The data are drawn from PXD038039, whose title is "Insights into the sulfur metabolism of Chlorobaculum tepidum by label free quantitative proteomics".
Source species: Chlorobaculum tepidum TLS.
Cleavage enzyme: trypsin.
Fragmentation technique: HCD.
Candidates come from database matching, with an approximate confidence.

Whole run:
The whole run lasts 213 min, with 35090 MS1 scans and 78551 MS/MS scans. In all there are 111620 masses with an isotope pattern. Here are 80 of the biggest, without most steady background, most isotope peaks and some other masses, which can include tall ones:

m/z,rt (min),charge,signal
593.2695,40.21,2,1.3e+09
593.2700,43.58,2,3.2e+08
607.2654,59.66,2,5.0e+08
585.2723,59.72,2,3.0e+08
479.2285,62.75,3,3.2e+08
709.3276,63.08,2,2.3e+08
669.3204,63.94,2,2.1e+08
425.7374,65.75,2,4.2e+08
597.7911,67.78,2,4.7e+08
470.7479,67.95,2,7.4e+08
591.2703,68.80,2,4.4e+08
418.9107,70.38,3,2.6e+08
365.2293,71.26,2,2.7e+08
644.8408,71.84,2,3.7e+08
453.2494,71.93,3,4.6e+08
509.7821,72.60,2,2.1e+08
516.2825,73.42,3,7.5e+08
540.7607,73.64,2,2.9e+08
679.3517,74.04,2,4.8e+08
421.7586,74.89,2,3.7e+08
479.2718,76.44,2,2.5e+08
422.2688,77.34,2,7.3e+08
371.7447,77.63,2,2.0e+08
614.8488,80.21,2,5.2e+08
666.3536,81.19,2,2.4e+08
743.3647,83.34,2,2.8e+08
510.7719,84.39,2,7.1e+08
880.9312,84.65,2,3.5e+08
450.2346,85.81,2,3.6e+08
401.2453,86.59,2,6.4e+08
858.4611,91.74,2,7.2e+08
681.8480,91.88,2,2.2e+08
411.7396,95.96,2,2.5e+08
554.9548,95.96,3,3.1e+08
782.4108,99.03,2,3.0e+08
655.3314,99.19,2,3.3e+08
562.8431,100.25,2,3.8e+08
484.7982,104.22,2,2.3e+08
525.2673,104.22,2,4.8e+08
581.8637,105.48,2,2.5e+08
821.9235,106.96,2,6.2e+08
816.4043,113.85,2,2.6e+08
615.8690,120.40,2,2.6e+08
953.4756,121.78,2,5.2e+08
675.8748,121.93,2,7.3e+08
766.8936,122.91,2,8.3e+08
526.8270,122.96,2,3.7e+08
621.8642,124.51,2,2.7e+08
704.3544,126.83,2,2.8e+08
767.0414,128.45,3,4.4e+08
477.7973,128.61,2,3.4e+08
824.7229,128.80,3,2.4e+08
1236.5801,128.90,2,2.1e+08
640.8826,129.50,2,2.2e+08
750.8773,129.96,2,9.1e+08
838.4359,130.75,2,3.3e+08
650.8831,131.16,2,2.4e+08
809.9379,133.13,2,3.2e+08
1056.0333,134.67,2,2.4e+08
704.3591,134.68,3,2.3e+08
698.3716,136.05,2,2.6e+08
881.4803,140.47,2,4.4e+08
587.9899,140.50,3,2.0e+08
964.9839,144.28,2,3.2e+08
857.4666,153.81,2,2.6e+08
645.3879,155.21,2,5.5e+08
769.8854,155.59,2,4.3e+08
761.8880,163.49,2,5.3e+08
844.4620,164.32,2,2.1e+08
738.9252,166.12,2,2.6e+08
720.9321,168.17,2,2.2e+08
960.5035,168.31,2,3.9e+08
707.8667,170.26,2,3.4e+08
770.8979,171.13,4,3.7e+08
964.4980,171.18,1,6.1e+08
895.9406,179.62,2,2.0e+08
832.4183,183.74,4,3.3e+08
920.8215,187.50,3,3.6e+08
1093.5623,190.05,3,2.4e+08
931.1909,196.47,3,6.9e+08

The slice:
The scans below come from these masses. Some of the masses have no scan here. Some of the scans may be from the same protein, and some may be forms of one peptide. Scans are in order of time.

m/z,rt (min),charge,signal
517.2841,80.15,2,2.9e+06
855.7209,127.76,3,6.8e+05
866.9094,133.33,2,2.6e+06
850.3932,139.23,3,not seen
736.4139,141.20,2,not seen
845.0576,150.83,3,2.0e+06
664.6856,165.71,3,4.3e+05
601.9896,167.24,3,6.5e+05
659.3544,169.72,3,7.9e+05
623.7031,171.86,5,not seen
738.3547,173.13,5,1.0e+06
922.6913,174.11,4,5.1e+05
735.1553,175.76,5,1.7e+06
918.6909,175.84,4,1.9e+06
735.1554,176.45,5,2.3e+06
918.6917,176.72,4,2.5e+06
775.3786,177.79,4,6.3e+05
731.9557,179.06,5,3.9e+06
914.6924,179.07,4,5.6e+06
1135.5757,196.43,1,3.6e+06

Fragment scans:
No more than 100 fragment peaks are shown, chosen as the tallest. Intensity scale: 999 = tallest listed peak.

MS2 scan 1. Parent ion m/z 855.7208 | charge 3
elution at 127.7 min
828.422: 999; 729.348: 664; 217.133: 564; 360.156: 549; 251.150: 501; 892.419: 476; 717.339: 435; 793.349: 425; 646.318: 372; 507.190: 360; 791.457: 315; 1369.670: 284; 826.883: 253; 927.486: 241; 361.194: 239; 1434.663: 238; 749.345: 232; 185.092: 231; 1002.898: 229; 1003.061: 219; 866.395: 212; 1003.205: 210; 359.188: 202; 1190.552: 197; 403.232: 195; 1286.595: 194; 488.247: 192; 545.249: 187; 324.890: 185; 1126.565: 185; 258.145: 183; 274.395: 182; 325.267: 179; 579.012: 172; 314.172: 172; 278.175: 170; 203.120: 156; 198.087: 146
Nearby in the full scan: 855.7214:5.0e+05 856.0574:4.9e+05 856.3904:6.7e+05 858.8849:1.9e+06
Ions assigned: y7-64 = 828.422; y7 = 892.419; y6 = 793.349; y5 = 646.318; y12^2 = 749.345; b8 = 866.395; y3 = 403.232
Putative peptide: GYKEEGTTTTPFDM(+15.99)VVM(+15.99)NELDR (very likely, 90%)
Protein: Probable phosphoketolase (CT1524, Q8KCA0)

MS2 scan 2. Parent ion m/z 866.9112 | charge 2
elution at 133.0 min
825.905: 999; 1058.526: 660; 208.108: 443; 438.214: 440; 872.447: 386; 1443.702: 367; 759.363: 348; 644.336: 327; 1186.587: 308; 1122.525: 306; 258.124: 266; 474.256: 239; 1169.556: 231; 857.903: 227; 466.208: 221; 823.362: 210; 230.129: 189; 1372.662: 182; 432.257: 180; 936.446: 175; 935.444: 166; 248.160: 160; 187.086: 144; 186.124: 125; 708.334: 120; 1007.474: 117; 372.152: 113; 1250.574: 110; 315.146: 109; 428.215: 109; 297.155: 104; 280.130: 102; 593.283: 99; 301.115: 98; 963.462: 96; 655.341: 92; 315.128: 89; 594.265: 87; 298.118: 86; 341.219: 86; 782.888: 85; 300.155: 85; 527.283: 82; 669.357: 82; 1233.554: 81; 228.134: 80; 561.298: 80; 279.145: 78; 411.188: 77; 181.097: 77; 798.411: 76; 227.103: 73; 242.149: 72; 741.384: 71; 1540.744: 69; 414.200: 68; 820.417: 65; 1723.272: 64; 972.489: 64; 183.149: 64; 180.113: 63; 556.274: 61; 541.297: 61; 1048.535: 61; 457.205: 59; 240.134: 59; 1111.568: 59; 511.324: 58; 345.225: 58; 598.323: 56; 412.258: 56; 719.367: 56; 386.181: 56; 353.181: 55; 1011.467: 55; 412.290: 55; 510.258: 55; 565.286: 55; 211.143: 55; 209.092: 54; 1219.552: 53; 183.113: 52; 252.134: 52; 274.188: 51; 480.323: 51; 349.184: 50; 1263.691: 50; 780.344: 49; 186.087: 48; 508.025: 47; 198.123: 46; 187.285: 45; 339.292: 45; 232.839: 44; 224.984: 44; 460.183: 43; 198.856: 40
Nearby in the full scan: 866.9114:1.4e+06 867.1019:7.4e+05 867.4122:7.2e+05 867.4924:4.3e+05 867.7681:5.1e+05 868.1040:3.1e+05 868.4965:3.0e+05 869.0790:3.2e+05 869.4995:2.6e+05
Ions assigned: y9-64 = 1058.526; b2-18 = 208.108; y8-64 = 872.447; y12-64 = 1443.702; y7-64 = 759.363; y6-64 = 644.336; y10-64 = 1186.587; y9 = 1122.525; prec-18^2 = 857.903; b4-17 = 466.208; y7 = 823.362; y11-64 = 1372.662; y4 = 432.257; y8 = 936.446; y6 = 708.334; b8-18 = 1007.474; y10 = 1250.574; b3 = 297.155; b3-17 = 280.130; b5-18 = 593.283; b5-17 = 594.265; y10-17 = 1233.554; y5 = 561.298; b3-18 = 279.145; y3 = 345.225; int AWQ = 386.181; b2-17 = 209.092; y2 = 274.188; b6-17 = 780.344; a2 = 198.123
Putative peptide: QPAWQWLDM(+15.99)ESAVR (near certain, 99%)
Protein: Probable phosphoketolase (CT1524, Q8KCA0)

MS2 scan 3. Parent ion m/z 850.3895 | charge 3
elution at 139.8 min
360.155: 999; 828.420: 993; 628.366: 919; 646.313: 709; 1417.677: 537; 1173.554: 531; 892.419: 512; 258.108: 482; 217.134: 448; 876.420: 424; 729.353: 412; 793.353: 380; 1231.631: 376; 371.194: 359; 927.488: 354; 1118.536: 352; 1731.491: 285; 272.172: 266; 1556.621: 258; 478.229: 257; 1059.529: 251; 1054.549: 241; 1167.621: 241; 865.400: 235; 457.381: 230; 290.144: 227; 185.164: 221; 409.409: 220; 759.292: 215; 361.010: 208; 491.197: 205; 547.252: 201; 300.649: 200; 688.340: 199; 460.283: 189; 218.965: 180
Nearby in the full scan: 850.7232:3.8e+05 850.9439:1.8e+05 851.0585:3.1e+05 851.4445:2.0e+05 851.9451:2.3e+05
Compared with scan 1, this peptide measures about 15.99 Da lighter. Recurring here: that scan's y5, y6 and y7.
Ions assigned: y7-64 = 828.420; y5 = 646.313; y12-64 = 1417.677; y10-64 = 1173.554; y7 = 892.419; y6-64 = 729.353; y6 = 793.353; y8-64 = 927.488; b4 = 478.229; y2 = 290.144
Putative peptide: GYKEEGTTTTPFDMVVM(+15.99)NELDR (toss-up, 60%)
Protein: Probable phosphoketolase (CT1524, Q8KCA0), if the peptide is right

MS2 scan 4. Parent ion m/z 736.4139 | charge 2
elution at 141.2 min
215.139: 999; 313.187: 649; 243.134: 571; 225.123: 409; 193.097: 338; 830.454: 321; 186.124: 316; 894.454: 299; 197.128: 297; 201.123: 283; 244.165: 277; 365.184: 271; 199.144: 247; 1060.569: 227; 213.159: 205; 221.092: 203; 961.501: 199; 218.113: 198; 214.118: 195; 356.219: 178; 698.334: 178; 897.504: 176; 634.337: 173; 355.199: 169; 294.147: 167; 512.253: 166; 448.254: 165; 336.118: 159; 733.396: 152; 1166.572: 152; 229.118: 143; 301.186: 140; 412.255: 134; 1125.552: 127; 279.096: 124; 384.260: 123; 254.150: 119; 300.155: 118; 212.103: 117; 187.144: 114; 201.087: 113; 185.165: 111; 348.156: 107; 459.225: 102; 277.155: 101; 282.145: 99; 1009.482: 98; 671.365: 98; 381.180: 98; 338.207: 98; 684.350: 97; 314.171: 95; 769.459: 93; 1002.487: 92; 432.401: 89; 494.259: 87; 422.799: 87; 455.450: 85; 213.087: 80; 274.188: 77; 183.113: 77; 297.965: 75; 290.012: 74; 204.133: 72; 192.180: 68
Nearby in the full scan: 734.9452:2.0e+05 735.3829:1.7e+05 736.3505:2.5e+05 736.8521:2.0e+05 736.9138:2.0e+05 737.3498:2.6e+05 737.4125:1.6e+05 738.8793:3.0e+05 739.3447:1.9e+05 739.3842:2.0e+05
Ions assigned: b3 = 313.187; y2 = 244.165; b2 = 199.144; y9 = 1060.569; y8 = 961.501; y8-64 = 897.504; y3-17 = 355.199; y6 = 733.396; b4 = 412.255; a4 = 384.260
Putative peptide: VVNVVDLM(+15.99)TLQPK (near certain, 99%)
Protein: Probable phosphoketolase (CT1524, Q8KCA0)
Probably mixed in: ELGYDPVWFAM(+15.99)K [z=2] - b2 = 243.134; y2 = 294.147; b3 = 300.155; y3 = 365.184; y4 = 512.253; y5 = 698.334; y7 = 894.454; y8 = 1009.482

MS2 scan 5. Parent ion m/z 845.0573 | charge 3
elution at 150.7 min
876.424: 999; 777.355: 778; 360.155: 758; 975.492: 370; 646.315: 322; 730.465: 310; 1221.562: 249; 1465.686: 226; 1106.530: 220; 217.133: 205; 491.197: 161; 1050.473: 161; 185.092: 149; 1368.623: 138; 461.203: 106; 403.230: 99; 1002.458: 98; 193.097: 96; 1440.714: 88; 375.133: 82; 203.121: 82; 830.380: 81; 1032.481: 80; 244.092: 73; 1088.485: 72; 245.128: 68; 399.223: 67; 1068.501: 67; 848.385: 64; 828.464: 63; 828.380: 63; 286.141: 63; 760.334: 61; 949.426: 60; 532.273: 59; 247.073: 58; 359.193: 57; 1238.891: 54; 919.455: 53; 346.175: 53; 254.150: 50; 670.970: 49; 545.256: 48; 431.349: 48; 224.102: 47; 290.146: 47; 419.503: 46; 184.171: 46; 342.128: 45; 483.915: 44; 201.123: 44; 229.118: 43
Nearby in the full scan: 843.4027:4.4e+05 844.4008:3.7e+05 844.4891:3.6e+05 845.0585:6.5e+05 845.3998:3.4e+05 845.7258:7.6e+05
Ions assigned: y7 = 876.424; y6 = 777.355; int PFD = 360.155; y8 = 975.492; y5 = 646.315; y10 = 1221.562; y12 = 1465.686; y9 = 1106.530; int PF-28 = 217.133; int PFDM = 491.197; b10-18 = 1050.473; y11 = 1368.623; b4-17 = 461.203; y3 = 403.230; a2 = 193.097; int MNE = 375.133; int NE = 244.092; int PF = 245.128; b8-18 = 848.385; y6-17 = 760.334; b9-18 = 949.426; y4 = 532.273; int DM = 247.073; int TPF = 346.175; y9-17^2 = 545.256; y2 = 290.146; int LD-28 = 201.123; int LD = 229.118
Putative peptide: GYKEEGTTTTPFDMVVMNELDR (near certain, 99%)
Protein: Probable phosphoketolase (CT1524, Q8KCA0)

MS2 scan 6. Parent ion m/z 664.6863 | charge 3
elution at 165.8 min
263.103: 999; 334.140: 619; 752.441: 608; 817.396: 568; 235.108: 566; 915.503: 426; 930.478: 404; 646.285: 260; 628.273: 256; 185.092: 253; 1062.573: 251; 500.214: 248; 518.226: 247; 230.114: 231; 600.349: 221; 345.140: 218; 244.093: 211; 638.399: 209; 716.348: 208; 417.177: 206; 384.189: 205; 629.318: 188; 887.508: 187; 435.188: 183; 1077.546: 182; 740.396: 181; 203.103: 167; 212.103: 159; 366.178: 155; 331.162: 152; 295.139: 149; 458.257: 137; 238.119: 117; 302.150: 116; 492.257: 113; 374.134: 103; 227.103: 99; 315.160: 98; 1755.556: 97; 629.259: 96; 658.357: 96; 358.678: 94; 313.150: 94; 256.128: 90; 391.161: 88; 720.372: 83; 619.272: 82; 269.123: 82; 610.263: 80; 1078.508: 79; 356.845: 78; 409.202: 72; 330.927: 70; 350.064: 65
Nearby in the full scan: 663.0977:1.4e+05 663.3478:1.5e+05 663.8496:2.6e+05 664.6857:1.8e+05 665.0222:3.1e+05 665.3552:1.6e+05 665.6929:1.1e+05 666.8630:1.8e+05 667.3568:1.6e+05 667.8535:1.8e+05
Ions assigned: b7 = 752.441; y6 = 817.396; b8 = 915.503; y7 = 930.478; b9 = 1062.573; b6 = 638.399; y5 = 716.348; y4 = 629.318; a8 = 887.508; y8 = 1077.546; b8^2 = 458.257; y3-17^2 = 238.119; y3 = 492.257; y4^2 = 315.160; y5^2 = 358.678; y6^2 = 409.202
Putative peptide: RPIASLNYFLTSHVW(+31.99)R (very likely, 85%)
Protein: Probable phosphoketolase (CT1524, Q8KCA0)

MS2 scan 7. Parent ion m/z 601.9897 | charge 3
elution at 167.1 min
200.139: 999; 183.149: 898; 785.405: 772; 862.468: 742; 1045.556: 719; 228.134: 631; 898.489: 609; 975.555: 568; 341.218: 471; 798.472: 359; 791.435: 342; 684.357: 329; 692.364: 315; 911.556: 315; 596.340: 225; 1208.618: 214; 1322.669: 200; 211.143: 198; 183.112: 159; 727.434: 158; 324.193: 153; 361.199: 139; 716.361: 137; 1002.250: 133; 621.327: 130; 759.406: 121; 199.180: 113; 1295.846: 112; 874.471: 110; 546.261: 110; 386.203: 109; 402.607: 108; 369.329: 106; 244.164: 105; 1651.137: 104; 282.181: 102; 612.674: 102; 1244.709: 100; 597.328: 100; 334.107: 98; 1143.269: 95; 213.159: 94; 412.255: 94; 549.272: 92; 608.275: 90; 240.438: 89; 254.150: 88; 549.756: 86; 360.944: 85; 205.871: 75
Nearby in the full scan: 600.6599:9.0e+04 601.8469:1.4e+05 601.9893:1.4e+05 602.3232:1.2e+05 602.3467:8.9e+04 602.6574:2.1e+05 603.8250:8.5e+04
Ions assigned: a2 = 183.149; y6 = 785.405; y8 = 1045.556; y7 = 898.489; y5 = 684.357; b6 = 596.340; y9 = 1208.618; y10 = 1322.669; b2 = 211.143; y2 = 361.199; b7 = 759.406; int ASLN = 386.203; b3 = 282.181; y4 = 597.328
Putative peptide: PIASLNYFLTSHVWR (near certain, 99%)
Protein: Probable phosphoketolase (CT1524, Q8KCA0)

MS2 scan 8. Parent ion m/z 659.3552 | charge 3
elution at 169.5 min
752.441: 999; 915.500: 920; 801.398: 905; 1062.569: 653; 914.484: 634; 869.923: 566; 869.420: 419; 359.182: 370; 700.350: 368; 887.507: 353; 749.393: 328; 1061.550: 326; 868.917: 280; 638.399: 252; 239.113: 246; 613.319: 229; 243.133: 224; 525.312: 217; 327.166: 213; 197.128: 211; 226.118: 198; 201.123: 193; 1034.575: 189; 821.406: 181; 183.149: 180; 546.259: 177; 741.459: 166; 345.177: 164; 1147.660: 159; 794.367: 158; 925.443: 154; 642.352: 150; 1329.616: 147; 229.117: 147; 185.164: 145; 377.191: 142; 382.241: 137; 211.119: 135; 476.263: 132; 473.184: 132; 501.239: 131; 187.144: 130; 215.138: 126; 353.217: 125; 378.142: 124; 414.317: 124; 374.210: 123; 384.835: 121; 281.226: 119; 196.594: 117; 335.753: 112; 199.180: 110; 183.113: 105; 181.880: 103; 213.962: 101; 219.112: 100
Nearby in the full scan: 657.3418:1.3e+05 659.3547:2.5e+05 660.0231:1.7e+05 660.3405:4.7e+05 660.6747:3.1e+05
Compared with scan 6, the neutral mass is about 15.99 Da lighter. Shared peaks include that scan's b6, b7, b8 and b9. Moved by the same mass: scan 6's y3 to 476.263, y4 to 613.319, y5 to 700.350, y6 to 801.398, y7 to 914.484.
Ions assigned: b7 = 752.441; b8 = 915.500; y6 = 801.398; b9 = 1062.569; y7 = 914.484; y2-18 = 359.182; y5 = 700.350; a8 = 887.507; y8 = 1061.550; b6 = 638.399; y4 = 613.319; b5 = 525.312; int LT-18 = 197.128; int SL = 201.123; a9 = 1034.575; y2 = 377.191; y3 = 476.263; int LT-28 = 187.144; int LT = 215.138; int SL-18 = 183.113
Putative peptide: RPIASLNYFLTSHVW(+15.99)R (likely, 75%)
Protein: Probable phosphoketolase (CT1524, Q8KCA0), if the peptide is right

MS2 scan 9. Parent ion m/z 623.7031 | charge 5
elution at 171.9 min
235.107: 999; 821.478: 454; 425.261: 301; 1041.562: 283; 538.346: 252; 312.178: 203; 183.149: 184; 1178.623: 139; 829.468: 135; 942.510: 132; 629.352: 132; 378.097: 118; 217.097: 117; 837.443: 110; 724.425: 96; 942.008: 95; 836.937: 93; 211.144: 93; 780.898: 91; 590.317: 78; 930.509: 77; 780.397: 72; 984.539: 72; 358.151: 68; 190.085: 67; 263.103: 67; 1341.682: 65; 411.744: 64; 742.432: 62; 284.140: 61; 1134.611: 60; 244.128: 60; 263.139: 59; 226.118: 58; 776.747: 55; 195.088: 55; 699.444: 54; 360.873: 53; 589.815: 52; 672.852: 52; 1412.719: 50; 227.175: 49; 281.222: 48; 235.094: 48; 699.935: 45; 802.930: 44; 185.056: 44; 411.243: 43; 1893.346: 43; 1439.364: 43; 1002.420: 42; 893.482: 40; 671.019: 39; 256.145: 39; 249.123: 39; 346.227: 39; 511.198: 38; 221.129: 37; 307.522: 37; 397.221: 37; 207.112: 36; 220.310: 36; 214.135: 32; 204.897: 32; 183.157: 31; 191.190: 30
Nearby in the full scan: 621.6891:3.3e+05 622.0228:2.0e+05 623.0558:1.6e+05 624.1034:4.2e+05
Ions assigned: a2 = 235.107; y6 = 821.478; y3 = 425.261; y8 = 1041.562; y4 = 538.346; y2 = 312.178; int PI-28 = 183.149; y9 = 1178.623; y15^2 M+1 = 942.510; int DDM(+15.99) = 378.097; y13^2 M+1 = 837.443; y5 = 724.425; y15^2 = 942.008; y13^2 = 836.937; int PI = 211.144; y12^2 M+1 = 780.898; y12^2 = 780.397; y7 = 984.539; int YHG = 358.151; b2 = 263.103; y10 = 1341.682; int PW = 284.140; int DK = 244.128; y19^3 = 776.747; int HG = 195.088; y9^2 = 589.815; y11 = 1412.719; int II = 227.175; y6^2 = 411.243; y14^2 = 893.482; int PW-28 = 256.145; int FT = 249.123; int FT-28 = 221.129; int PWL = 397.221
Putative peptide: DFDDM(+15.99)FTTDKPIIFAYHGYPWLIHR (near certain, 99%)
Protein: Probable phosphoketolase (CT1524, Q8KCA0)

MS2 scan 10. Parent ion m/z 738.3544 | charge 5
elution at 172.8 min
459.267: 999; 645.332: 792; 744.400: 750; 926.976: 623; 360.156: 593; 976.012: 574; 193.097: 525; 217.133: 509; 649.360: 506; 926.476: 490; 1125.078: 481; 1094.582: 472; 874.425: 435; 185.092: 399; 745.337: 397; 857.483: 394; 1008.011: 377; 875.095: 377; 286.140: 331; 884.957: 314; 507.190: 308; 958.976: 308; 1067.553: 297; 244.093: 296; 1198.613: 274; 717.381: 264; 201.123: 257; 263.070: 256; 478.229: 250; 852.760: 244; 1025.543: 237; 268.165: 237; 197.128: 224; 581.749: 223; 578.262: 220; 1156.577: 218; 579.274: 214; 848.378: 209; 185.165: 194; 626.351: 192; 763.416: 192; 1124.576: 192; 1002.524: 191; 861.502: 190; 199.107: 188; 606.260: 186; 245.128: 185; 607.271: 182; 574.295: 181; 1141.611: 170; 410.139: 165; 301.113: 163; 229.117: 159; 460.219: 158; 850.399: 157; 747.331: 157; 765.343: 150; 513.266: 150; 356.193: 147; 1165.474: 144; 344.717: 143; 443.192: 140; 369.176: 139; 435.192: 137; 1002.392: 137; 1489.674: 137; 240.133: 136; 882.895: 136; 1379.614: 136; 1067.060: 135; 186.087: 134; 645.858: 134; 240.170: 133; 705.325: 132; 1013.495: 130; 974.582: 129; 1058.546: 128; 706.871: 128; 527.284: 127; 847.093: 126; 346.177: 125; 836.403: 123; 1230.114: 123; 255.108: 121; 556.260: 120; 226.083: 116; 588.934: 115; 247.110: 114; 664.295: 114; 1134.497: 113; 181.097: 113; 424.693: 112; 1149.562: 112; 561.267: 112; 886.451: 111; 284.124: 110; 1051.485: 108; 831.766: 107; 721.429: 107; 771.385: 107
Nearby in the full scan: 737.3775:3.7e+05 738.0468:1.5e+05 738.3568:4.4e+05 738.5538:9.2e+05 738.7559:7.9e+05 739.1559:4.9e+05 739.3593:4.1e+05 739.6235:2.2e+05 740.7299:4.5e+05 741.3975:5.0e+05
Ions assigned: y4 = 459.267; y6 = 645.332; y7 = 744.400; int PFD = 360.156; y17-64^2 = 976.012; a2 = 193.097; y11^2 = 649.360; y8 = 857.483; y17^2 = 1008.011; int VAD = 286.140; y15^2 = 884.957; int PFDM(+15.99) = 507.190; b4 = 478.229; a5 = 579.274; b8-18 = 848.378; y13^2 = 763.416; y10-17 = 1124.576; int PFDM(+15.99)V = 606.260; b5 = 607.271; y5 = 574.295; y10 = 1141.611; int FDM(+15.99) = 410.139; b4-18 = 460.219; b7-18 = 747.331; b7 = 765.343; int PFDM(+15.99)VV = 705.325; y12^2 = 706.871; int TPF = 346.177; int DRFH = 556.260; b6 = 664.295; b8-18^2 = 424.693
Putative peptide: GYKEEGTTTTPFDM(+15.99)VVM(+15.99)NELDRFHLVADVANR (near certain, 99%)
Protein: Probable phosphoketolase (CT1524, Q8KCA0)

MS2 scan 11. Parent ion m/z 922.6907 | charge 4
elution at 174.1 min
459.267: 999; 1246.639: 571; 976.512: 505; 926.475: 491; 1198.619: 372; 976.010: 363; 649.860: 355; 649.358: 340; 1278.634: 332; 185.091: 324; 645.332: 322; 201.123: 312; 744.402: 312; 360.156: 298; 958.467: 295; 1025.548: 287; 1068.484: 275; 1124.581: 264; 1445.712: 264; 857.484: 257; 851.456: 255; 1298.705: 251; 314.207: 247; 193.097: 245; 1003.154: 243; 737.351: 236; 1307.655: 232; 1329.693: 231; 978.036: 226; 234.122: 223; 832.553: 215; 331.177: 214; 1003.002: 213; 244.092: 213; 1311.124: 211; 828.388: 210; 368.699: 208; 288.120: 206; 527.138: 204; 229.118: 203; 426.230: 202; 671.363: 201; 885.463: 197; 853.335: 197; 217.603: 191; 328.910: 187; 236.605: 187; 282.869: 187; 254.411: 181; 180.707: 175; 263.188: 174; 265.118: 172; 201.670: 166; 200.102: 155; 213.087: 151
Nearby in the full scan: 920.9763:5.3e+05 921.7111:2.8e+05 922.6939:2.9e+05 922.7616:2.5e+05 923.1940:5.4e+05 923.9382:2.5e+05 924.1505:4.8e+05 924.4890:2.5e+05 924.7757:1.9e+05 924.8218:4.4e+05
Same neutral mass as scan 10, in a different charge state. Recurring here: scan 10's y4, y6, y7, y8 and y11^2.
Ions assigned: y4 = 459.267; y16-64^2 = 926.475; y11^2 M+1 = 649.860; y11^2 = 649.358; y6 = 645.332; y7 = 744.402; int PFD = 360.156; y16^2 = 958.467; b10 = 1068.484; y10-17 = 1124.581; y8 = 857.484; a2 = 193.097; b3-18 = 331.177; int EGT = 288.120
Putative peptide: GYKEEGTTTTPFDM(+15.99)VVM(+15.99)NELDRFHLVADVANR (toss-up, 60%)
Protein: Probable phosphoketolase (CT1524, Q8KCA0), if the peptide is right

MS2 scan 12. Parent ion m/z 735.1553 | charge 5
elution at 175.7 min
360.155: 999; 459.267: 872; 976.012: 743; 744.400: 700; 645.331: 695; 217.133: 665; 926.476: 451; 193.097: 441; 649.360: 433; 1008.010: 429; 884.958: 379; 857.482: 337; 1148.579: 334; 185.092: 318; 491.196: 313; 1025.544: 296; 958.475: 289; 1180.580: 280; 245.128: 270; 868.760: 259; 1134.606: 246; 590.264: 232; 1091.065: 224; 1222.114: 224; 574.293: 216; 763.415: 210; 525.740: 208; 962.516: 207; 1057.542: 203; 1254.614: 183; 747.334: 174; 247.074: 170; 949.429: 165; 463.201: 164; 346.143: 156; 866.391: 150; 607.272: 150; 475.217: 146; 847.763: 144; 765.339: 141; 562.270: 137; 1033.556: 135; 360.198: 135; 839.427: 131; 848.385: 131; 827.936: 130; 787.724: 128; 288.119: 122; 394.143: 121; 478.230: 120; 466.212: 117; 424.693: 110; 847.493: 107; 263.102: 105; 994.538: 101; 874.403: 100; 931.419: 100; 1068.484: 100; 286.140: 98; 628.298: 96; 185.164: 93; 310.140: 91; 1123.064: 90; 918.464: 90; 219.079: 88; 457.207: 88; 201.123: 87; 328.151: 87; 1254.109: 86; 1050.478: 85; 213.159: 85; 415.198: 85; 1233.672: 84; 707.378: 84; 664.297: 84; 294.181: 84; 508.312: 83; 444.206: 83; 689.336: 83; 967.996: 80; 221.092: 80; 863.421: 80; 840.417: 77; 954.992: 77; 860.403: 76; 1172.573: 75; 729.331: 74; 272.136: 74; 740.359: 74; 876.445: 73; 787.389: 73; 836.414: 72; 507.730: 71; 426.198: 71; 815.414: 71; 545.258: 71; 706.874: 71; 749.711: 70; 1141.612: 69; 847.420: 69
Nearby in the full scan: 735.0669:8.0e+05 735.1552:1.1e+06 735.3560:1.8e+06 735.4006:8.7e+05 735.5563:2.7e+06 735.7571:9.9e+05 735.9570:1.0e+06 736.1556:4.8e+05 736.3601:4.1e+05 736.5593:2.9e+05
Against scan 10, this peptide measures about 16.00 Da lighter. The peaks in common include scan 10's y7, y8, y10, y11^2, y12^2, y13^2, y15^2 and y17^2.
Ions assigned: int PFD = 360.155; y4 = 459.267; y17-64^2 = 976.012; y7 = 744.400; y6 = 645.331; int PF-28 = 217.133; y16-64^2 = 926.476; a2 = 193.097; y11^2 = 649.360; y17^2 = 1008.010; y15^2 = 884.958; y8 = 857.482; y20-64^2 = 1148.579; int PFDM = 491.196; y18-64^2 = 1025.544; y16^2 = 958.475; y20^2 = 1180.580; int PF = 245.128; y22^3 = 868.760; int PFDMV = 590.264; y19-64^2 = 1091.065; y21-64^2 = 1222.114; y5 = 574.293; y13^2 = 763.415; b10-18^2 = 525.740; y18^2 = 1057.542; y21^2 M+1 = 1254.614; b7-18 = 747.334; int DM = 247.074; b9-18 = 949.429; int DMV = 346.143; b8 = 866.391; b5 = 607.272; b9-18^2 = 475.217; b7 = 765.339; y3 = 360.198; b8-18 = 848.385; y14^2 = 827.936; y20^3 M+1 = 787.724; int EGT = 288.119; int FDM = 394.143; b4 = 478.230; b8-18^2 = 424.693; int FD = 263.102; y9 = 994.538; b10 = 1068.484; int VAD = 286.140; int LV-28 = 185.164; y19^2 = 1123.064; int DM-28 = 219.079; y21^2 = 1254.109; b10-18 = 1050.478; int LV = 213.159; y12^2 M+1 = 707.378; b6 = 664.297; int KEEG = 444.206; int PFDMVV = 689.336; b2 = 221.092; y2-17 = 272.136; y15-17^2 = 876.445; y20^3 = 787.389; y21^3 = 836.414; y12^2 = 706.874; y10 = 1141.612
Putative peptide: GYKEEGTTTTPFDMVVM(+15.99)NELDRFHLVADVANR (near certain, 99%)
Protein: Probable phosphoketolase (CT1524, Q8KCA0)

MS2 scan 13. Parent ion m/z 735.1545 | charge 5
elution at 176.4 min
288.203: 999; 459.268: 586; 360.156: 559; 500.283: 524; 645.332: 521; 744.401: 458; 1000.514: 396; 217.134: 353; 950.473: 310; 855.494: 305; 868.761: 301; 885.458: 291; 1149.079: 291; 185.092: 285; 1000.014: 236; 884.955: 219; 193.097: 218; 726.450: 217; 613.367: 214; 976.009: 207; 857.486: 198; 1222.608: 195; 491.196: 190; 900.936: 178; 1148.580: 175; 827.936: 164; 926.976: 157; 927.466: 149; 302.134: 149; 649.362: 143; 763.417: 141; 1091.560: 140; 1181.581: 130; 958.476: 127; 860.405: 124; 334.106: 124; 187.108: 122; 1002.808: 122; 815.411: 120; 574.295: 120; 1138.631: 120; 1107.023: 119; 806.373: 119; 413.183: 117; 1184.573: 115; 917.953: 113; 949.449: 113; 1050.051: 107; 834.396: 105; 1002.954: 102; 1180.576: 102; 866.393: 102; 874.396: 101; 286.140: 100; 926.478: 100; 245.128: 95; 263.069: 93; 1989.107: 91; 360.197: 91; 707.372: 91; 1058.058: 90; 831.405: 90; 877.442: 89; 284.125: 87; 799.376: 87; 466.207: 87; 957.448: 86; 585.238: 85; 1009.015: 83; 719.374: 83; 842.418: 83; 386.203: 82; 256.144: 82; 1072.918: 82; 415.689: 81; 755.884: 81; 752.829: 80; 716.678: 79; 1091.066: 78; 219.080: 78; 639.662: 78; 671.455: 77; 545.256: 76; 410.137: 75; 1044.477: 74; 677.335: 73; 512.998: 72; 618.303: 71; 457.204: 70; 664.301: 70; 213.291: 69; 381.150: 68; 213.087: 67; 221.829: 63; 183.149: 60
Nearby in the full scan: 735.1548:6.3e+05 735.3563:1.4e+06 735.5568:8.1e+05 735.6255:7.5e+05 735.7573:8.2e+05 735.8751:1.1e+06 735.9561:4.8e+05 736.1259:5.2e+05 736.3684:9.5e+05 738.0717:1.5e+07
Same precursor as scan 12. A modification may sit on another residue here, which would move the fragments between the two sites. Shared peaks include scan 12's y7, y8, y11^2, y13^2, y14^2, y15^2, y20^2 and y22^3.
Ions assigned: y4 = 459.268; int PFD = 360.156; y6 = 645.332; y7 = 744.401; y17^2 M+1 = 1000.514; y16^2 = 950.473; y22^3 = 868.761; y15^2 M+1 = 885.458; y20-64^2 M+1 = 1149.079; y17^2 = 1000.014; y15^2 = 884.955; a2 = 193.097; y8 = 857.486; y20-64^2 = 1148.580; y14^2 = 827.936; y11^2 = 649.362; y13^2 = 763.417; y5 = 574.295; y20^2 = 1180.576; b8 = 866.393; int VAD = 286.140; y3 = 360.197; int FDM(+15.99) = 410.137; b6 = 664.301
Putative peptide: GYKEEGTTTTPFDM(+15.99)VVMNELDRFHLVADVANR (very likely, 95%); or GYKEEGTTTTPFDMVVM(+15.99)NELDRFHLVADVANR (long shot, 5%)
Protein: Probable phosphoketolase (CT1524, Q8KCA0)

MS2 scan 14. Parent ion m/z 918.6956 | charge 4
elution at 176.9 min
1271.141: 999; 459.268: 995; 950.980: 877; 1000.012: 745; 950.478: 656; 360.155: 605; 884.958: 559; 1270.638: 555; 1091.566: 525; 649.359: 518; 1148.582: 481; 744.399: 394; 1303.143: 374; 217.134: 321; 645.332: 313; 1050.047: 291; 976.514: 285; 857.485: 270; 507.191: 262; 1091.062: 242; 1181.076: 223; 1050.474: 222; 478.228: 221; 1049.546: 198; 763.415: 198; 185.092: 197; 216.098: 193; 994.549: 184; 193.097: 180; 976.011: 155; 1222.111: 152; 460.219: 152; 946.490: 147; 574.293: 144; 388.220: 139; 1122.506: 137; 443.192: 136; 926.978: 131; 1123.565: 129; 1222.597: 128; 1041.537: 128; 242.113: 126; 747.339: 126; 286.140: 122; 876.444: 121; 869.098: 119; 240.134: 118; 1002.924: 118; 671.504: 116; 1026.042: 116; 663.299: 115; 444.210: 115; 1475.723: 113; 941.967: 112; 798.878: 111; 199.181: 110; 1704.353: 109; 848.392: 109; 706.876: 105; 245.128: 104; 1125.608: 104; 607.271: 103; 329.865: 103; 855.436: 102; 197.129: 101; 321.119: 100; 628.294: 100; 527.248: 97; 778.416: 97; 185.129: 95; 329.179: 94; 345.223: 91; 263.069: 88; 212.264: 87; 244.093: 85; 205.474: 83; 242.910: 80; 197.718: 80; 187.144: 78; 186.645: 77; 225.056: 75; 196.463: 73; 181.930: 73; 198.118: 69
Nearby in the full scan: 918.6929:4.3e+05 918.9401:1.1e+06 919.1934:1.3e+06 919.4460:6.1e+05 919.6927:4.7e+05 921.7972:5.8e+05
Same neutral mass as scan 12, at another charge. A modification may sit on another residue here, which would move the fragments between the two sites. Recurring here: that scan's y6, y7, y8, y9, y11^2, y12^2, y13^2 and y15^2.
Ions assigned: y4 = 459.268; y16^2 M+1 = 950.980; y17^2 = 1000.012; y16^2 = 950.478; int PFD = 360.155; y15^2 = 884.958; y11^2 = 649.359; y7 = 744.399; y6 = 645.332; y18^2 M+1 = 1050.047; y8 = 857.485; int PFDM(+15.99) = 507.191; b10-18 = 1050.474; b4 = 478.228; y18^2 = 1049.546; y13^2 = 763.415; y9 = 994.549; a2 = 193.097; b4-18 = 460.219; y5 = 574.293; int VAD = 286.140; y15-17^2 = 876.444; int KEEG = 444.210; y16-17^2 = 941.967; y12^2 = 706.876; b5 = 607.271
Putative peptide: GYKEEGTTTTPFDM(+15.99)VVMNELDRFHLVADVANR (very likely, 90%)
Protein: Probable phosphoketolase (CT1524, Q8KCA0)

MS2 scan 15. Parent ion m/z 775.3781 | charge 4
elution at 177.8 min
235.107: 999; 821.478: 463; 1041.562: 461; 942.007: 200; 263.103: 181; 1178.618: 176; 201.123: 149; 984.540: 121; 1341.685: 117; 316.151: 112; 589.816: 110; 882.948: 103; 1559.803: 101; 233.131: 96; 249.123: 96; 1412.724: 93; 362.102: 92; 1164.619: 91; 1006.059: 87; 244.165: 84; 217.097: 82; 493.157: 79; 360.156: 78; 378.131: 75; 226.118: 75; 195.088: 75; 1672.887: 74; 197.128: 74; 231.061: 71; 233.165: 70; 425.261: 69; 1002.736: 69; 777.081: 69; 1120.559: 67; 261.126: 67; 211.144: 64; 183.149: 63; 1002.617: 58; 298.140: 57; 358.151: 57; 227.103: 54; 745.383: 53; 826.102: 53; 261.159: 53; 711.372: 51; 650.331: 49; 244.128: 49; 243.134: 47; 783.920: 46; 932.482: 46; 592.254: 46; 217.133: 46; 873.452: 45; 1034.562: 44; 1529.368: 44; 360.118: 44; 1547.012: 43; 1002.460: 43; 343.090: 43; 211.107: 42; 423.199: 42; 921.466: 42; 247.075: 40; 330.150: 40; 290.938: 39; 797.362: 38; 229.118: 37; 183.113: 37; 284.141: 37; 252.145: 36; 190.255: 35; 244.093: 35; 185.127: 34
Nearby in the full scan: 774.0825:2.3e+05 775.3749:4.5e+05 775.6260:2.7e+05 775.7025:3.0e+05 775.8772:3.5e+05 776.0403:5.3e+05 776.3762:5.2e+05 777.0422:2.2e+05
Relative to scan 9, this peptide measures about 16.00 Da lighter. Recurring here: that scan's y6, y7, y8, y9, y9^2, y10, y11 and y15^2.
Ions assigned: a2 = 235.107; y6 = 821.478; y8 = 1041.562; y15^2 = 942.007; b2 = 263.103; y9 = 1178.618; y7 = 984.540; y10 = 1341.685; y9^2 = 589.816; y12 = 1559.803; int FT = 249.123; y11 = 1412.724; int DDM = 362.102; y19^2 = 1164.619; y16^2 = 1006.059; b4 = 493.157; b3 = 378.131; int HG = 195.088; y13 = 1672.887; int DD = 231.061; int IF-28 = 233.165; y3 = 425.261; int PI = 211.144; int PI-28 = 183.149; int YHG = 358.151; int IF = 261.159; int DK = 244.128; b3-18 = 360.118; int DM = 247.075; int PW = 284.141
Putative peptide: DFDDMFTTDKPIIFAYHGYPWLIHR (near certain, 99%)
Protein: Probable phosphoketolase (CT1524, Q8KCA0)

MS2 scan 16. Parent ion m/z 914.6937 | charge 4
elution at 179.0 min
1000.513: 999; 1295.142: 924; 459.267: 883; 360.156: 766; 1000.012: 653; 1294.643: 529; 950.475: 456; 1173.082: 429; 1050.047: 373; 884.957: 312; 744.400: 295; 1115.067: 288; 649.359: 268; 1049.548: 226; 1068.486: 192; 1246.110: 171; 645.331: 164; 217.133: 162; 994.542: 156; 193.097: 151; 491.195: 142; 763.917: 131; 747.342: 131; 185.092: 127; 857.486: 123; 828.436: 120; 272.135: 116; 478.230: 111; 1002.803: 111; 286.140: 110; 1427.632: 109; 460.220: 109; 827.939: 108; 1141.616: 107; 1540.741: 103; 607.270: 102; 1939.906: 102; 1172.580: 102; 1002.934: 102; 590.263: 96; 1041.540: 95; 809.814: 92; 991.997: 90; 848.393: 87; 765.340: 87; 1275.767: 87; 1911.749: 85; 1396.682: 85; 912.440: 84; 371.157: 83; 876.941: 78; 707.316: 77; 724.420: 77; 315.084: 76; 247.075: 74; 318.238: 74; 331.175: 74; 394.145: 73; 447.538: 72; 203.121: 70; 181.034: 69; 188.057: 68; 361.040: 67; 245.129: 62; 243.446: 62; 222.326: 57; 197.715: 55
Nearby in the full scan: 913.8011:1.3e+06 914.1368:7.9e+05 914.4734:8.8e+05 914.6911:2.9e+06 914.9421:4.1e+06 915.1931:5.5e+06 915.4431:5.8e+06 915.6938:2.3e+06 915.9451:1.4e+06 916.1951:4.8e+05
Against scan 13, the neutral mass is about 15.99 Da lighter. The peaks in common include scan 13's y6, y7, y8, y11^2, y14^2, y15^2, y16^2 and y17^2. Moved by the same mass, divided by the ion's charge: that scan's y20^2 to 1172.580.
Ions assigned: y17^2 M+1 = 1000.513; y22^2 M+1 = 1295.142; y4 = 459.267; int PFD = 360.156; y17^2 = 1000.012; y22^2 = 1294.643; y16^2 = 950.475; y18^2 M+1 = 1050.047; y15^2 = 884.957; y7 = 744.400; y19^2 = 1115.067; y11^2 = 649.359; y18^2 = 1049.548; b10 = 1068.486; y21^2 = 1246.110; y6 = 645.331; int PF-28 = 217.133; y9 = 994.542; a2 = 193.097; int PFDM = 491.195; y8 = 857.486; y14^2 M+1 = 828.436; y2-17 = 272.135; b4 = 478.230; int VAD = 286.140; b13 = 1427.632; b4-18 = 460.220; y14^2 = 827.939; y10 = 1141.616; b5 = 607.270; y20^2 = 1172.580; int PFDMV = 590.263; b7 = 765.340; int DM = 247.075; b3-18 = 331.175; int FDM = 394.145; int PF = 245.129
Putative peptide: GYKEEGTTTTPFDMVVMNELDRFHLVADVANR (near certain, 99%)
Protein: Probable phosphoketolase (CT1524, Q8KCA0)

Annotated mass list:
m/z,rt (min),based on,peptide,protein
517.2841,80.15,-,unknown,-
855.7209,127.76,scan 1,GYKEEGTTTTPFDM(+15.99)VVM(+15.99)NELDR,CT1524
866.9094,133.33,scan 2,QPAWQWLDM(+15.99)ESAVR,CT1524
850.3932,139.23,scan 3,GYKEEGTTTTPFDMVVM(+15.99)NELDR (uncertain),"CT1524, if the peptide is right"
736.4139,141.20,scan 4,VVNVVDLM(+15.99)TLQPK,CT1524
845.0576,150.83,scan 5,GYKEEGTTTTPFDMVVMNELDR,CT1524
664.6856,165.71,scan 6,RPIASLNYFLTSHVW(+31.99)R,CT1524
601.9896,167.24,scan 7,PIASLNYFLTSHVWR,CT1524
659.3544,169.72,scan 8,RPIASLNYFLTSHVW(+15.99)R (uncertain),"CT1524, if the peptide is right"
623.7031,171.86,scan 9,DFDDM(+15.99)FTTDKPIIFAYHGYPWLIHR,CT1524
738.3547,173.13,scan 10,GYKEEGTTTTPFDM(+15.99)VVM(+15.99)NELDRFHLVADVANR,CT1524
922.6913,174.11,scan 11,GYKEEGTTTTPFDM(+15.99)VVM(+15.99)NELDRFHLVADVANR (uncertain),"CT1524, if the peptide is right"
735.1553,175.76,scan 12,GYKEEGTTTTPFDMVVM(+15.99)NELDRFHLVADVANR,CT1524
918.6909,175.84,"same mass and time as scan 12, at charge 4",GYKEEGTTTTPFDMVVM(+15.99)NELDRFHLVADVANR,CT1524
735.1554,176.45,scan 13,GYKEEGTTTTPFDM(+15.99)VVMNELDRFHLVADVANR (site uncertain),CT1524
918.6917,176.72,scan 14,GYKEEGTTTTPFDM(+15.99)VVMNELDRFHLVADVANR,CT1524
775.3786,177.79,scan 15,DFDDMFTTDKPIIFAYHGYPWLIHR,CT1524
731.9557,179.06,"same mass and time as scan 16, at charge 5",GYKEEGTTTTPFDMVVMNELDRFHLVADVANR,CT1524
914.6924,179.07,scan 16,GYKEEGTTTTPFDMVVMNELDRFHLVADVANR,CT1524
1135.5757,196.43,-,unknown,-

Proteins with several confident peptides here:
- Scans 1, 2, 4, 5, 6, 7, 9, 10, 12, 13, 14, 15 and 16: 7 peptides of Probable phosphoketolase (CT1524, Q8KCA0). These scans cover residues 515-530, 588-601, 655-667, 678-702 and 717-748 of its 791 residues. Scans 3, 8 and 11 may belong here too.